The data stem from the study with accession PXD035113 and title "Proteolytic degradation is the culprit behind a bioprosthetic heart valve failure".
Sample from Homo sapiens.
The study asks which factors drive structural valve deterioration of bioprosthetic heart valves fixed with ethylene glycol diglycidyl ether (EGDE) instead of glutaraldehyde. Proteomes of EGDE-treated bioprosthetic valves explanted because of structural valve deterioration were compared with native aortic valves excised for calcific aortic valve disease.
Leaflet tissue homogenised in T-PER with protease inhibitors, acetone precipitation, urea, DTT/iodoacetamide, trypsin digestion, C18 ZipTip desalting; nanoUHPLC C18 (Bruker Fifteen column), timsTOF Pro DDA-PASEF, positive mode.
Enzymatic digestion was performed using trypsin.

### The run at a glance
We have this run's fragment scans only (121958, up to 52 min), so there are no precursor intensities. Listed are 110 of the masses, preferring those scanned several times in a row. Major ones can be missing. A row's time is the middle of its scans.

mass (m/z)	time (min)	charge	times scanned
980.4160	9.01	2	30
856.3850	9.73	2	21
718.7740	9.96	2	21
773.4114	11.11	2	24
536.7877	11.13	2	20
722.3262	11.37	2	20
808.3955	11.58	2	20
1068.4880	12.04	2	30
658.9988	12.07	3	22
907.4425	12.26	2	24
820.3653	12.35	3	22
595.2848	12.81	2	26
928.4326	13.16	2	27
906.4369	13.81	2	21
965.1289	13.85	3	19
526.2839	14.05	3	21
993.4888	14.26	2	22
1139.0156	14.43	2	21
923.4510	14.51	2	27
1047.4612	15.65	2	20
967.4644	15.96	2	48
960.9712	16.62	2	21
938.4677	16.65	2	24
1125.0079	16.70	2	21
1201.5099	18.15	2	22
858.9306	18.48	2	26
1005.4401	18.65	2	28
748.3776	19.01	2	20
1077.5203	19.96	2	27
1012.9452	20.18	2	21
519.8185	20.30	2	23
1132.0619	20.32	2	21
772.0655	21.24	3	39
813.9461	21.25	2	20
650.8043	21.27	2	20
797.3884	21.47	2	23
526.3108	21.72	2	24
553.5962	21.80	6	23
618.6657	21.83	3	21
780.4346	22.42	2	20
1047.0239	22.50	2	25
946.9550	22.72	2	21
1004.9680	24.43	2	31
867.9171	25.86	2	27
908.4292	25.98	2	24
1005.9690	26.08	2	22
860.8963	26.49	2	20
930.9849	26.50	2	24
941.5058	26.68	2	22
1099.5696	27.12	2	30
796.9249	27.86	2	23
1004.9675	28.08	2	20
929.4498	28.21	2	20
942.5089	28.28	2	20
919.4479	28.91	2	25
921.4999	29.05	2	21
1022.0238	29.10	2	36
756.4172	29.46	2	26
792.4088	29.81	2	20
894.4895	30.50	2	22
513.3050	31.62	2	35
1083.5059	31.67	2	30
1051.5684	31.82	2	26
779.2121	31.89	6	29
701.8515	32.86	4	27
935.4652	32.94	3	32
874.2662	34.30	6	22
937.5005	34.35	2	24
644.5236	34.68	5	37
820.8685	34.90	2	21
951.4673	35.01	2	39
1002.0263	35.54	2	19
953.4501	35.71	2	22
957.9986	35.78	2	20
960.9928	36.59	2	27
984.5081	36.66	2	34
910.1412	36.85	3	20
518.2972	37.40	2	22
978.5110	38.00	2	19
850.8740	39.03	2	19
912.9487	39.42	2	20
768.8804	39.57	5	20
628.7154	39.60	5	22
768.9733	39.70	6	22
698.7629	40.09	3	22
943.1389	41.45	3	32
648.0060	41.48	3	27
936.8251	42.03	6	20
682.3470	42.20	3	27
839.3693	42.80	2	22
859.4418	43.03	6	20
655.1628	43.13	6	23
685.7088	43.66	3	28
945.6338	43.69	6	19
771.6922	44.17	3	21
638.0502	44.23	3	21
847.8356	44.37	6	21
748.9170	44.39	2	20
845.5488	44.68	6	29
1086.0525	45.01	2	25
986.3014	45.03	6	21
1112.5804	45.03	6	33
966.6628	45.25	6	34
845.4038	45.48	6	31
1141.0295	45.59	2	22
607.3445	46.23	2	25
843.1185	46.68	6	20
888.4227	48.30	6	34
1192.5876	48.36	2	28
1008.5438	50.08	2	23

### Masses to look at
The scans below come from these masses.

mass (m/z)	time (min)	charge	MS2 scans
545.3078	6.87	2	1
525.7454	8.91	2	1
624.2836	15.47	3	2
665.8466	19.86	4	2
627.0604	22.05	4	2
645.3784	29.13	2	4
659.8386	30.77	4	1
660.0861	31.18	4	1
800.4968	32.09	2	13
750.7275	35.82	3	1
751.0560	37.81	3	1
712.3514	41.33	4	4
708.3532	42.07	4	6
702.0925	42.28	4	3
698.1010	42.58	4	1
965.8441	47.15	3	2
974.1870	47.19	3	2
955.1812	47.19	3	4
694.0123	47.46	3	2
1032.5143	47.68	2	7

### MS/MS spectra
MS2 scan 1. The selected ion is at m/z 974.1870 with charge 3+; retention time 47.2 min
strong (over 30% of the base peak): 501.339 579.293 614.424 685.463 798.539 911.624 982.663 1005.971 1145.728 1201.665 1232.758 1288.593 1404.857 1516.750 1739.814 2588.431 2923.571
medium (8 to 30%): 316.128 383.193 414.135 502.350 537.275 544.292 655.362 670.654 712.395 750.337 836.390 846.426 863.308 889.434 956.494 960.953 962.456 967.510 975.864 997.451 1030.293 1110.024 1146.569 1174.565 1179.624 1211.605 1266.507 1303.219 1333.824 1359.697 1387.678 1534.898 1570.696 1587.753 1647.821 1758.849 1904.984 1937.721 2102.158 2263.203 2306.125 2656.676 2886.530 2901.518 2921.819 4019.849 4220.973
What it could be:
#1 WEDPGK(cam)QLYNVEATSYALLALLQLK (0.55)
#2 WED(cam)PGKQLYNVEATSYALLALLQLK (0.10)
The doubt is over which residue is modified.
Ion assignments (first sequence):
b2 316.13
y4 501.34
y5 614.42
y6 685.46
b12-NH3(2+) 750.34
y7 798.54
b14-NH3(2+) 836.39
y8 911.62
b16-H2O(2+) 960.95
y9 982.66
b19-NH3(2+) 1110.02
y10 1145.73
b9 1174.57
y11 1232.76
b10 1288.59
y23(2+) 1303.22
y12 1333.82
b11 1387.68
y13 1404.86
b13-NH3 1570.70
b13 1587.75
y23-NH3 2588.43

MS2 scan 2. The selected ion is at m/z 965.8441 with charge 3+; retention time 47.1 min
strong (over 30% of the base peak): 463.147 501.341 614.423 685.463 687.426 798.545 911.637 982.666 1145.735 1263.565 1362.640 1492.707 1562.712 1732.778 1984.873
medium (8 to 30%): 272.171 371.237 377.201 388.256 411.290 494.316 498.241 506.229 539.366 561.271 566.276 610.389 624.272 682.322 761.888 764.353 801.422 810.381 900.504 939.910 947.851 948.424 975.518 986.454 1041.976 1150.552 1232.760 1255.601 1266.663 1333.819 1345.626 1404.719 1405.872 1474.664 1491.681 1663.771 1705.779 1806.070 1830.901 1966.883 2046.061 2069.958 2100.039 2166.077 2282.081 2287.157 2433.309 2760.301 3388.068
What it could be:
#1 W(diox)EDPGKQLYNVEATSYALLALLQLK (0.85)
Ion assignments:
y3 388.26
b3 463.15
y4 501.34
internal-YNVE 506.23
y5 614.42
y6 685.46
y7 798.55
y8 911.64
b16-H2O(2+) 948.42
y9 982.67
b8 986.45
y10 1145.74
y11 1232.76
b10 1263.57
y12 1333.82
b11-NH3 1345.63
b11 1362.64
b12-NH3 1474.66
b12 1491.68
b13 1562.71
b14 1663.77
b15-H2O 1732.78
b17-H2O 1966.88
b17 1984.87
b20 2282.08

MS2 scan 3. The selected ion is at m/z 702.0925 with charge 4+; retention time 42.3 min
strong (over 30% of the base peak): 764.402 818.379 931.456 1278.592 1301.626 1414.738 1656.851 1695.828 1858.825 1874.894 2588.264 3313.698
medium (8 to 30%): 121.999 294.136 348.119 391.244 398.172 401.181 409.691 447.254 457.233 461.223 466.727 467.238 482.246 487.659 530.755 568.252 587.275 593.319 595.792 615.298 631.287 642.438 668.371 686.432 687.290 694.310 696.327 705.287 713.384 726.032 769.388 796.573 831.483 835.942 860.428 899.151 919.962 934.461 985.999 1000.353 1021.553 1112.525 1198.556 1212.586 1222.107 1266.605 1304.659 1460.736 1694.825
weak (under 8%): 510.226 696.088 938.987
What it could be:
#1 SMGGKEDLIW(diox)ELLNQAQEHFGKDK (0.40)
Ion assignments:
internal-W(diox)E 348.12
b8-NH3(2+) 401.18
b8(2+) 409.69
y4 447.25
b9-H2O(2+) 457.23
b5 461.22
b7-H2O 687.29
b12(2+) 696.33
b7 705.29
y6-H2O 713.38
y13(2+) 764.40
b8 818.38
y7 860.43
b9 931.46
y16-NH3(2+) 986.00
b11 1278.59
y11 1301.63
y14 1656.85
y15 1874.89

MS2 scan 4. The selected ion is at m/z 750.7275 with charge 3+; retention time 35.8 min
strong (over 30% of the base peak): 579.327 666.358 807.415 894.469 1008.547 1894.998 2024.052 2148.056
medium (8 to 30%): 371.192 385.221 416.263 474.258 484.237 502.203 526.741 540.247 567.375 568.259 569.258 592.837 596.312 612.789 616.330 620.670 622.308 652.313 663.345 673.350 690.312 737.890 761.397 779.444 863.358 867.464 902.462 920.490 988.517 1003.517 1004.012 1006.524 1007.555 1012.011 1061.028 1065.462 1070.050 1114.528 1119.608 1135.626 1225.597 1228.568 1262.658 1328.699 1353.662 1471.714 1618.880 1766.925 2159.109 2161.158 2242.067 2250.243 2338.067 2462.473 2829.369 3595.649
What it could be:
#1 LNQQFVHFTQLDLSYLQR (0.99)
Ion assignments:
y3 416.26
y4 579.33
y5 666.36
y6 779.44
y7 894.47
y16-NH3(2+) 1003.52
y16-NH3(2+) isotope 1004.01
y8 1007.56
y9 1135.63
y14 1766.93
y15 1895.00

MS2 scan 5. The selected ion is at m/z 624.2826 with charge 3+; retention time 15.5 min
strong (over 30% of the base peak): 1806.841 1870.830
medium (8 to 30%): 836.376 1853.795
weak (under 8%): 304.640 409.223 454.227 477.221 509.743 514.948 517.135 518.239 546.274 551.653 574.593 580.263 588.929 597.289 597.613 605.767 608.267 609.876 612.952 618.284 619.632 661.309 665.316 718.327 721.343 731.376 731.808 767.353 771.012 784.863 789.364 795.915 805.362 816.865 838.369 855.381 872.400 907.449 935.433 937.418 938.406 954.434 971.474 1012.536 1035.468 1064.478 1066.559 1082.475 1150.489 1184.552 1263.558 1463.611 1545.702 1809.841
What it could be:
#1 QQT(-h2o)HMLDVM(ox)QDHFSR (0.60)
Ion assignments:
b5(2+) 304.64
y3 409.22
b4 477.22
y8(2+) 518.24
y4 546.27
a5 580.26
b10(2+) 605.77
b5 608.27
precursor-H2O(3+) 618.28
y5 661.31
b6 721.34
b12(2+) 731.81
y6 789.36
b13(2+) 805.36
b7 836.38
y7-CH4SO 872.40
a8 907.45
b8 935.43
y8-CH4SO 971.47
y8 1035.47
b9-H2O 1064.48
b9 1082.48
y9 1150.49
y10 1263.56
precursor 1870.83

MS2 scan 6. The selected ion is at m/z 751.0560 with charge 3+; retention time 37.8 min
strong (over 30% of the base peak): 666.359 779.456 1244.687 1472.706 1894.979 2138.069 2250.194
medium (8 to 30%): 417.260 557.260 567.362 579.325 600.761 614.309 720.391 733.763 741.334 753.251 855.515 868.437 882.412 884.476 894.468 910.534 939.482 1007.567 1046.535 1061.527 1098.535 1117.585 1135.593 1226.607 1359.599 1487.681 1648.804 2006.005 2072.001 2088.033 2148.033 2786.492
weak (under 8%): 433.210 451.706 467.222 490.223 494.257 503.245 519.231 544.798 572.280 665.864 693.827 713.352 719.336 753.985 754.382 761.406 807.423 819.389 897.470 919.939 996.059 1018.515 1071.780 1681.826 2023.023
Compared with scan 4, the neutral mass is about 0.99 Da heavier. Shared peaks include that scan's y4, y5, y6, y7, y8 and y15.
What it could be:
#1 LN(deam)QQFVHFTQLDLSYLQR (0.70)
#2 LNQQ(deam)FVHFTQLDLSYLQR (0.15)
#3 LNQ(deam)QFVHFTQLDLSYLQR (0.10)
The doubt is over which residue is modified.
Ion assignments (first sequence):
b4-H2O 467.22
y4 579.33
y5 666.36
b6-H2O 713.35
y6 779.46
b7 868.44
y7 894.47
y15-NH3(2+) 939.48
y8 1007.57
b9-H2O 1098.54
y9-H2O 1117.59
y9 1135.59
b10-H2O 1226.61
b12 1472.71
y15 1894.98
y16-NH3 2006.01
y16 2023.02
y17 2138.07

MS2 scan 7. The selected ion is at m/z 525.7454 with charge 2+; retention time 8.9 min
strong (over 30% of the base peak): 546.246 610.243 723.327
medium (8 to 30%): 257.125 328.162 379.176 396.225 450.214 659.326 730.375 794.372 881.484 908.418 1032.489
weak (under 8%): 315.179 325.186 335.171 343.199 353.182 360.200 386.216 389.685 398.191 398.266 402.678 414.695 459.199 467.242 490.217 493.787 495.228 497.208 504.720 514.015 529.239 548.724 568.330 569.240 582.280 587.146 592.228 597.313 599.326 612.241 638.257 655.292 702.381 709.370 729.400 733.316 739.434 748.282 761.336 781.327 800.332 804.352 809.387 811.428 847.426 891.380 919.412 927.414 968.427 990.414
What it could be:
#1 AANALC(cam)AGM(ox)R (0.99)
Ion assignments:
b3 257.13
y3-CH4SO 315.18
b4 328.16
y3 379.18
y4-CH4SO 386.22
y4 450.21
internal-NALC(cam) 459.20
y5-CH4SO 546.25
y5 610.24
b7-NH3 655.29
y6-CH4SO 659.33
y6 723.33
y7 794.37
y8-NH3 891.38
y8 908.42

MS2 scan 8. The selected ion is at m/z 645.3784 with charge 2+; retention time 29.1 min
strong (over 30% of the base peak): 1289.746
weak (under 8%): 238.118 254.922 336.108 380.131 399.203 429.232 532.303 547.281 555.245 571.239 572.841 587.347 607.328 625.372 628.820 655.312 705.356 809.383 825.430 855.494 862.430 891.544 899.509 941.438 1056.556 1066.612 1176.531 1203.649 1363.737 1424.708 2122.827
What it could be: unassigned

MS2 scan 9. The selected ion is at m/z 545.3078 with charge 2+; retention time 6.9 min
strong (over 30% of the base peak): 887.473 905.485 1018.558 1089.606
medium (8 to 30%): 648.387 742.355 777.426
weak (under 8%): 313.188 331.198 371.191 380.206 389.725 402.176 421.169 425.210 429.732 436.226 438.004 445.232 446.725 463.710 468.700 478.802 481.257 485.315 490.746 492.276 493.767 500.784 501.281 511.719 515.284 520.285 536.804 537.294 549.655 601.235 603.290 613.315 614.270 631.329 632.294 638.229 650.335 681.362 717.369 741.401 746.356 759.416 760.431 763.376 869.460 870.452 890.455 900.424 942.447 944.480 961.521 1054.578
What it could be:
#1 LAQEYS(-h2o)KLR (0.75)
Ion assignments:
b3 313.19
y6-H2O(2+) 380.21
internal-QEY 421.17
y4 485.32
y5 648.39
y6-H2O 759.42
y6 777.43
y7-H2O 887.47
y7 905.49
precursor 1089.61

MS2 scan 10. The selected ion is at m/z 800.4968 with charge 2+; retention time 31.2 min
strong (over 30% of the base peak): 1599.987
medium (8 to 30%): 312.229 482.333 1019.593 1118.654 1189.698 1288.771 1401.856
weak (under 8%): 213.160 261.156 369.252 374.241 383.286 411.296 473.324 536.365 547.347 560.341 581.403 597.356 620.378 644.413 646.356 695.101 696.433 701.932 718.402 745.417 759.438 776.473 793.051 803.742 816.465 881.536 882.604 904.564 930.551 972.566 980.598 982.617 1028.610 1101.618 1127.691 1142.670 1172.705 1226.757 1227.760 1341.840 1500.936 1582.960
What it could be:
#1 VVLVAVDKGVFVLNK (0.99)
Ion assignments:
internal-VL 213.16
y2 261.16
b3 312.23
y3 374.24
b4 411.30
b5 482.33
b6 581.40
y5 620.38
b7 696.43
y7-NH3 759.44
y7 776.47
b9 881.54
y8 904.56
b10 980.60
y9 1019.59
y10-NH3 1101.62
y10 1118.65
b11 1127.69
y11 1189.70
b12 1226.76
b12 isotope 1227.76
y12 1288.77
y13 1401.86
y14 1500.94
precursor 1599.99

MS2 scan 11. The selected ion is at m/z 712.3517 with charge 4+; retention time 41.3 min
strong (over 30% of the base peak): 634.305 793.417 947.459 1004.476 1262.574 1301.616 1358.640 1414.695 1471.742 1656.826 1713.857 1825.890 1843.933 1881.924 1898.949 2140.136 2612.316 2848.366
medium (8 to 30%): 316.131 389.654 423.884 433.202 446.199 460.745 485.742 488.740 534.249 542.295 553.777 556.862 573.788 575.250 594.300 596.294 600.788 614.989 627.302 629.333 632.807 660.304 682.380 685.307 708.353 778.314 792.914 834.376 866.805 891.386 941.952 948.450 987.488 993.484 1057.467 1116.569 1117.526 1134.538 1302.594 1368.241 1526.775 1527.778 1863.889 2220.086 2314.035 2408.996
What it could be:
#1 (cam)-SM(ox)GGKEDLIWELLNQAQEHFGKDK (0.15)
#2 SM(ox)GGK(cam)EDLIWELLNQAQEHFGKDK (0.10)
#3 SM(ox)GGKED(cam)LIWELLNQAQEHFGKDK (0.05)
The doubt is over which residue is modified.
Ion assignments (first sequence):
b7(2+) 389.65
b8(2+) 446.20
y8-H2O(2+) 485.74
internal-LIWE 542.30
y10(2+) 594.30
b11(2+) 660.30
b7 778.31
b8 891.39
b9 1004.48
y11 1301.62
y12 1414.70
y13 1527.78
y14 1656.83
y15-NH3 1825.89

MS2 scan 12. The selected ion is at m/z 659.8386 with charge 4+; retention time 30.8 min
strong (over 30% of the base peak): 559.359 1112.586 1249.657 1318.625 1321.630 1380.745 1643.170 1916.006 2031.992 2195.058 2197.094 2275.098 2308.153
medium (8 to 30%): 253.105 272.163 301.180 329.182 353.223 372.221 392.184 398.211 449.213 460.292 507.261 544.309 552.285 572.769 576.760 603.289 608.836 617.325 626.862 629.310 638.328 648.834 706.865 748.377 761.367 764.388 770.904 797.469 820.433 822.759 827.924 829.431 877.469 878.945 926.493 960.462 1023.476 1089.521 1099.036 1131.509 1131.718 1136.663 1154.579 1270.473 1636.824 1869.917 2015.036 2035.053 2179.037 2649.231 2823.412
What it could be:
#1 ATGVLYDYVNKYHWEHTGLTLR (0.99)
Ion assignments:
internal-TGL 272.16
b4 329.18
y3-NH3 372.22
internal-LYD 392.18
y13(3+) 552.29
y5 559.36
y11(2+) 706.87
y12(2+) 770.90
y7 797.47
y13(2+) 827.92
y14(2+) 877.47
y8 926.49
y17-NH3(2+) 1089.52
y9 1112.59
y18(2+) 1154.58
y10 1249.66
y13-H2O 1636.82
y16 2031.99
y17 2195.06
y18 2308.15

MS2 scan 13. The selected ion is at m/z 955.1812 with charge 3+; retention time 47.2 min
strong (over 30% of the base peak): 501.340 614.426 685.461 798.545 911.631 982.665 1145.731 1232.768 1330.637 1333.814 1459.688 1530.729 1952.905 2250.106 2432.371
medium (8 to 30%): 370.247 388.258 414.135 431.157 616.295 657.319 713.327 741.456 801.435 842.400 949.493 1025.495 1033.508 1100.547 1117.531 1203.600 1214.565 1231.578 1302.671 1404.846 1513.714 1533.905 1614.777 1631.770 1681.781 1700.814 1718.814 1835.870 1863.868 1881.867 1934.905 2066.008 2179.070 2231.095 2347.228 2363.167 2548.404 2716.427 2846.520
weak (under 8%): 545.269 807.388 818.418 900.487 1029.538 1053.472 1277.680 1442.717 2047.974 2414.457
Relative to scan 2, this peptide measures about 31.99 Da lighter. Recurring here: scan 2's y5, y6, y7, y8, y9, y10, y11 and y12. Moved by the same mass: scan 2's b3 to 431.16, b10 to 1231.58, b11 to 1330.64, b12 to 1459.69, b13 to 1530.73.
What it could be:
#1 WEDPGKQLYNVEATSYALLALLQLK (0.99)
Ion assignments:
y3-H2O 370.25
y3 388.26
b3 431.16
y4 501.34
y5 614.43
b10(2+) 616.30
b11-NH3(2+) 657.32
y6 685.46
b6 713.33
y7 798.55
b14-H2O(2+) 807.39
y8 911.63
y9 982.67
b18(2+) 1033.51
b9 1117.53
y10 1145.73
b10 1231.58
y11 1232.77
b23(2+) 1302.67
b11 1330.64
y12 1333.81
y13 1404.85
b12 1459.69
b13-NH3 1513.71
b13 1530.73
y14 1533.91
b14 1631.77
b15 1718.81
b16-H2O 1863.87
b16 1881.87
b17-H2O 1934.91
b17 1952.91
b18-H2O 2047.97
b18 2066.01
b19 2179.07
b20 2250.11
y23 2548.40

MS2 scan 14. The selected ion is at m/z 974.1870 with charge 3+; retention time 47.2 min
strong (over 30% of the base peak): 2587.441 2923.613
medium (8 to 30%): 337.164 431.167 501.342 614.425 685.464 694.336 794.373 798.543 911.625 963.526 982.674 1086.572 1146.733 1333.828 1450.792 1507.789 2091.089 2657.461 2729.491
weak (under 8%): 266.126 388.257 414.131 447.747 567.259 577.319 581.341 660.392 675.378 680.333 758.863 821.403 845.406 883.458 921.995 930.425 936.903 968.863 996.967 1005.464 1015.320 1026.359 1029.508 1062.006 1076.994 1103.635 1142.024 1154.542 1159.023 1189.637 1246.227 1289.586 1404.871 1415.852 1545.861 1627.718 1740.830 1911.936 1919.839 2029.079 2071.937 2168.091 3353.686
What it could be:
#1 WEDPGK(cam)QLYNVEATSYALLALLQLK (0.20)
#2 (cam)-WEDPGKQLYNVEATSYALLALLQLK (0.15)
The doubt is over which residue is modified.
Ion assignments (first sequence):
y3 388.26
y4 501.34
internal-PGK(cam)QL 581.34
y5 614.43
y6 685.46
b11(2+) 694.34
b12(2+) 758.86
b13(2+) 794.37
y7 798.54
y8 911.63
y9 982.67
b17-NH3(2+) 996.97
b17(2+) 1005.46
b18(2+) 1062.01
y12 1333.83
y13 1404.87
y23-H2O 2587.44

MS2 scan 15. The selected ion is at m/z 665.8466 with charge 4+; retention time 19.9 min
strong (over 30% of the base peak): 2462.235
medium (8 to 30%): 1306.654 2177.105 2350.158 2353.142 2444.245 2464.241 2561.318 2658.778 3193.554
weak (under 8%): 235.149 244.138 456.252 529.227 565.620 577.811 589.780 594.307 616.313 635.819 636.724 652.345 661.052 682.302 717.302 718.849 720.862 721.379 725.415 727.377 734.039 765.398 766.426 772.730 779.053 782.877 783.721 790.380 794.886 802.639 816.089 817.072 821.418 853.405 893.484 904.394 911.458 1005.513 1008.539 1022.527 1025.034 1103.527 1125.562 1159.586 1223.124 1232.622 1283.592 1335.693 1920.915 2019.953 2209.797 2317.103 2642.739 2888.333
What it could be:
#1 VVLGDQDLKKEEFHEQSFRVEK (0.90)
Ion assignments:
y20(4+) 616.31
y12(2+) 782.88
y19(3+) 783.72
y20(3+) 821.42
y7 893.48
y8 1022.53
y16(2+) 1025.03
y9 1159.59
y10 1306.65
y17 2177.11
y20-H2O 2444.25
y20 2462.24
y21 2561.32

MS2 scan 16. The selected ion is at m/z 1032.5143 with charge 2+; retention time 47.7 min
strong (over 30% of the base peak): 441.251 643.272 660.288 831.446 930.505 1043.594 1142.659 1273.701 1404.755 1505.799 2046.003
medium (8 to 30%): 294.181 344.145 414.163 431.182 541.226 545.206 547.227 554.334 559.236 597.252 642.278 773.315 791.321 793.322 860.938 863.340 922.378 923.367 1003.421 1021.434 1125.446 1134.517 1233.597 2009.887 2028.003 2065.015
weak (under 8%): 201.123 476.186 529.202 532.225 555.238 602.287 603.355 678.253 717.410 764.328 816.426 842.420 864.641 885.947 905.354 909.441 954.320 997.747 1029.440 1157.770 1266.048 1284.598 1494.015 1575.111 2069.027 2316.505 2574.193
What it could be:
#1 DLDSQTMMVLVNYIFFK (0.99)
Ion assignments:
a2 201.12
y2 294.18
b3 344.15
b4 431.18
y3 441.25
b5-H2O 541.23
y4 554.33
b5 559.24
b6-H2O 642.28
b6 660.29
y5 717.41
b7-H2O 773.32
b7 791.32
y6 831.45
y14(2+) 860.94
b8-NH3 905.35
y15-H2O(2+) 909.44
b8 922.38
y7 930.51
b9-H2O 1003.42
b9 1021.43
y8 1043.59
b10 1134.52
y9 1142.66
b11 1233.60
y10 1273.70
y11 1404.76
y12 1505.80

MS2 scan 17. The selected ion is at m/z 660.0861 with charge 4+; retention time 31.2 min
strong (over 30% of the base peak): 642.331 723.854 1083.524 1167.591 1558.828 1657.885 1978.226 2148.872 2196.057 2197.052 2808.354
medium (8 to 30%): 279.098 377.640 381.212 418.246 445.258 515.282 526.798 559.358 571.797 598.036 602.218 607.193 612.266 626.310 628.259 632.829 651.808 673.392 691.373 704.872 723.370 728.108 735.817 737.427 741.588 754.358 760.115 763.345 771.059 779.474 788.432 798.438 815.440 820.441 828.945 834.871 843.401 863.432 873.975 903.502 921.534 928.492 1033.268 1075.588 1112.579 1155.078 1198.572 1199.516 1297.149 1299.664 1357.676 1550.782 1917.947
What it could be:
#1 ATGVLYDYVN(deam)KYHWEHTGLTLR (0.20)
#2 ATGVLYDYVNKYHWEHTGLTLR with an M+1 precursor (0.05)
The 1 Da shift has two readings: isotope or deamidation.
Ion assignments (first sequence):
y5 559.36
b13-H2O(2+) 754.36
y9 1112.58
y18(2+) 1155.08
y15 1917.95
y17 2196.06
y17 isotope 2197.05

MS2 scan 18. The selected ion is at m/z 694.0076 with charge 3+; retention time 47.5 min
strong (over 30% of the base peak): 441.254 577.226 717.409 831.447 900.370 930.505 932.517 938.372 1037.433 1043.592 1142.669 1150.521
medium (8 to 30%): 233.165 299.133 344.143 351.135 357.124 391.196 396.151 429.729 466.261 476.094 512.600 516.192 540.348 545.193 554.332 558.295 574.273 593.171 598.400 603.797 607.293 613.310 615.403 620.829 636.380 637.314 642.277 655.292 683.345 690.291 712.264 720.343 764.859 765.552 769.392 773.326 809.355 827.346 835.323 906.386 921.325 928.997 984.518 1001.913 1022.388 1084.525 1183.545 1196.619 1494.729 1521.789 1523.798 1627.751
Against scan 16, this peptide measures about 15.99 Da heavier. Shared peaks include that scan's b3, y3, y4, y5, y6, y7, y8 and y9. Moved by the same mass: scan 16's b8 to 938.37, b9 to 1037.43, b10 to 1150.52, y12 to 1521.79.
What it could be:
#1 DLDSQTMM(ox)VLVNYIFFK (0.85)
#2 DLDSQTM(ox)MVLVNYIFFK (0.10)
The doubt is over which residue is modified.
Ion assignments (first sequence):
b3 344.14
y3 441.25
y4 554.33
b6-H2O 642.28
y5 717.41
b7-H2O 773.33
y6 831.45
b8-NH3 921.33
y7 930.51
b8 938.37
b9 1037.43
y8 1043.59
y9 1142.67
b10 1150.52
y12 1521.79

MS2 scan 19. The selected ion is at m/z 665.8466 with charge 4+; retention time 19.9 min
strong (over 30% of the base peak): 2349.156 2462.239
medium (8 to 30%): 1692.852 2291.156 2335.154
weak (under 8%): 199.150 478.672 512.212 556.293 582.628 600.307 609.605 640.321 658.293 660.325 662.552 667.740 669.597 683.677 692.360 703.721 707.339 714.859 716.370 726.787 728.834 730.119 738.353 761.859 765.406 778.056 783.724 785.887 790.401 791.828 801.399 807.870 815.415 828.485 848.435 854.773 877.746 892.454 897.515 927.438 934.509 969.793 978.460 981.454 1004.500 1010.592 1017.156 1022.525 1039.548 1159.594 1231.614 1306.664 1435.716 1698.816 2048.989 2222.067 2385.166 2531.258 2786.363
The same precursor as scan 15 and at about the same time. Shared peaks include scan 15's y8, y9, y10, y19(3+) and y20.
What it could be:
#1 VVLGDQDLKKEEFHEQSFRVEK (0.90)
Ion assignments:
y16(3+) 683.68
y19(3+) 783.72
y8-H2O 1004.50
y8 1022.53
y9 1159.59
y20(2+) 1231.61
y10 1306.66
y11 1435.72
y13 1692.85
y19 2349.16
y20 2462.24

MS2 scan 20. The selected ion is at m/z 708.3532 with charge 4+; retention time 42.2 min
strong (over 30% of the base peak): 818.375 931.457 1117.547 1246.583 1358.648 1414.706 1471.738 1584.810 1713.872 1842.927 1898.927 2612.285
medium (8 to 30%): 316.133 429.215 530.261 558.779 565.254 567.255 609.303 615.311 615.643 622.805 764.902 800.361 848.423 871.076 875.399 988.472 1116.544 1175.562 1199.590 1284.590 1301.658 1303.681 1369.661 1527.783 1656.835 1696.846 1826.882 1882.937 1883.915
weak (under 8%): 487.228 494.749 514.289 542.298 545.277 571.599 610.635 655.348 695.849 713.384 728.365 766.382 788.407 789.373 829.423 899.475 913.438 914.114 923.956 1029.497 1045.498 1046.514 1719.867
What it could be:
#1 SMGGKEDLIWELLNQAQEH(cam)FGKDK (0.15)
#2 SMGGKEDLIWELLNQAQEHFGK(cam)DK (0.15)
#3 SMGGKEDLIWELLNQAQEHFGKD(cam)K (0.05)
The doubt is over which residue is modified.
Ion assignments (first sequence):
internal-IWE 429.22
internal-LIWE 542.30
y9(2+) 558.78
y10(2+) 622.81
b13-NH3(2+) 728.37
y6 788.41
b8-H2O 800.36
b8 818.38
y14-H2O(2+) 848.42
b9-H2O 913.44
b9 931.46
y8 1045.50
y9 1116.54
b10 1117.55
b11 1246.58
y11 1358.65
y12 1471.74
y13 1584.81
b15-H2O 1696.85
y14 1713.87
y15-NH3 1882.94
y22 2612.29

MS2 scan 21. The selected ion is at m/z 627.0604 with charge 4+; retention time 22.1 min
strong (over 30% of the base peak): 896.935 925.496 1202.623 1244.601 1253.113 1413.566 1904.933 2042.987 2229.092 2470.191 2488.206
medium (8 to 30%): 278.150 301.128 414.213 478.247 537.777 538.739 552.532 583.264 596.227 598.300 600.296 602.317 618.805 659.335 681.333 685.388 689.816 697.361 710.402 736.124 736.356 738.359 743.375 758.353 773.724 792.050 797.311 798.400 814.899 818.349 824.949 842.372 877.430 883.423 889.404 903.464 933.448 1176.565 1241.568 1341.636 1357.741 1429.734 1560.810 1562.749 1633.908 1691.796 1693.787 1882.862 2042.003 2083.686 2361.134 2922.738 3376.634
What it could be:
#1 WIYHLTEGSTDLRTEGRPDMK (0.99)
Ion assignments:
y2 278.15
internal-IYH 414.21
b4 600.30
y11(2+) 659.34
b19(3+) 743.38
y20(3+) 773.72
y16(2+) 896.94
y8 933.45
y10 1202.62
precursor(2+) 1253.11
y14 1562.75
y15 1691.80
y18 2042.99

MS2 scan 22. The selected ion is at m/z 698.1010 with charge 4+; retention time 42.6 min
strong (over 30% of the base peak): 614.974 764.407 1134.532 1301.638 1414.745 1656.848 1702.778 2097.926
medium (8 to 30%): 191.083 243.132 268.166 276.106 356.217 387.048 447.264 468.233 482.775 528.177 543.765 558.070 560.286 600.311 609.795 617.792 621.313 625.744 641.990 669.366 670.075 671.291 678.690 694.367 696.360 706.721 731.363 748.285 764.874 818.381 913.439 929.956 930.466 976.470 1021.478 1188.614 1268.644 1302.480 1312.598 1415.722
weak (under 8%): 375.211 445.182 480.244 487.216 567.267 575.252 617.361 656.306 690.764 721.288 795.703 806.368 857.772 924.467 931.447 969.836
What it could be:
#1 SMGGKEDLIW(ox)ELLNQAQEHFGKDK (0.40)
Ion assignments:
a2 191.08
b3 276.11
y4 447.26
b10(2+) 567.27
y13(2+) 764.41
b8 818.38
y22(3+) 857.77
b9-H2O 913.44
y15(2+) 929.96
precursor(3+) 930.47
b9 931.45
b18-NH3(2+) 1021.48
y11 1301.64
y12 1414.75
y14 1656.85

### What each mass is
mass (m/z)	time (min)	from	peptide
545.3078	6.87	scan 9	LAQEYS(-h2o)KLR (uncertain)
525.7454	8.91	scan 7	AANALC(cam)AGM(ox)R
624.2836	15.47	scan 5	QQT(-h2o)HMLDVM(ox)QDHFSR (uncertain)
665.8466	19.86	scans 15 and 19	VVLGDQDLKKEEFHEQSFRVEK
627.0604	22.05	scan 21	WIYHLTEGSTDLRTEGRPDMK
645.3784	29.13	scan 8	no label
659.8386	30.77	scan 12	ATGVLYDYVNKYHWEHTGLTLR
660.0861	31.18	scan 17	ATGVLYDYVN(deam)KYHWEHTGLTLR (only a guess)
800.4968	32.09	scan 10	VVLVAVDKGVFVLNK
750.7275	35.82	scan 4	LNQQFVHFTQLDLSYLQR
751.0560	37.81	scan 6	LN(deam)QQFVHFTQLDLSYLQR (site uncertain)
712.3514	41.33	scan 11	(cam)-SM(ox)GGKEDLIWELLNQAQEHFGKDK (only a guess)
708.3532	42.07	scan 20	SMGGKEDLIWELLNQAQEH(cam)FGKDK (only a guess)
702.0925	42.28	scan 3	SMGGKEDLIW(diox)ELLNQAQEHFGKDK (only a guess)
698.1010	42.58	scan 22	SMGGKEDLIW(ox)ELLNQAQEHFGKDK (only a guess)
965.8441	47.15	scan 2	W(diox)EDPGKQLYNVEATSYALLALLQLK
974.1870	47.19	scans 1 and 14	WEDPGK(cam)QLYNVEATSYALLALLQLK (uncertain)
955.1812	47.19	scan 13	WEDPGKQLYNVEATSYALLALLQLK
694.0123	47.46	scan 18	DLDSQTMM(ox)VLVNYIFFK (site uncertain)
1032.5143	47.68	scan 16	DLDSQTMMVLVNYIFFK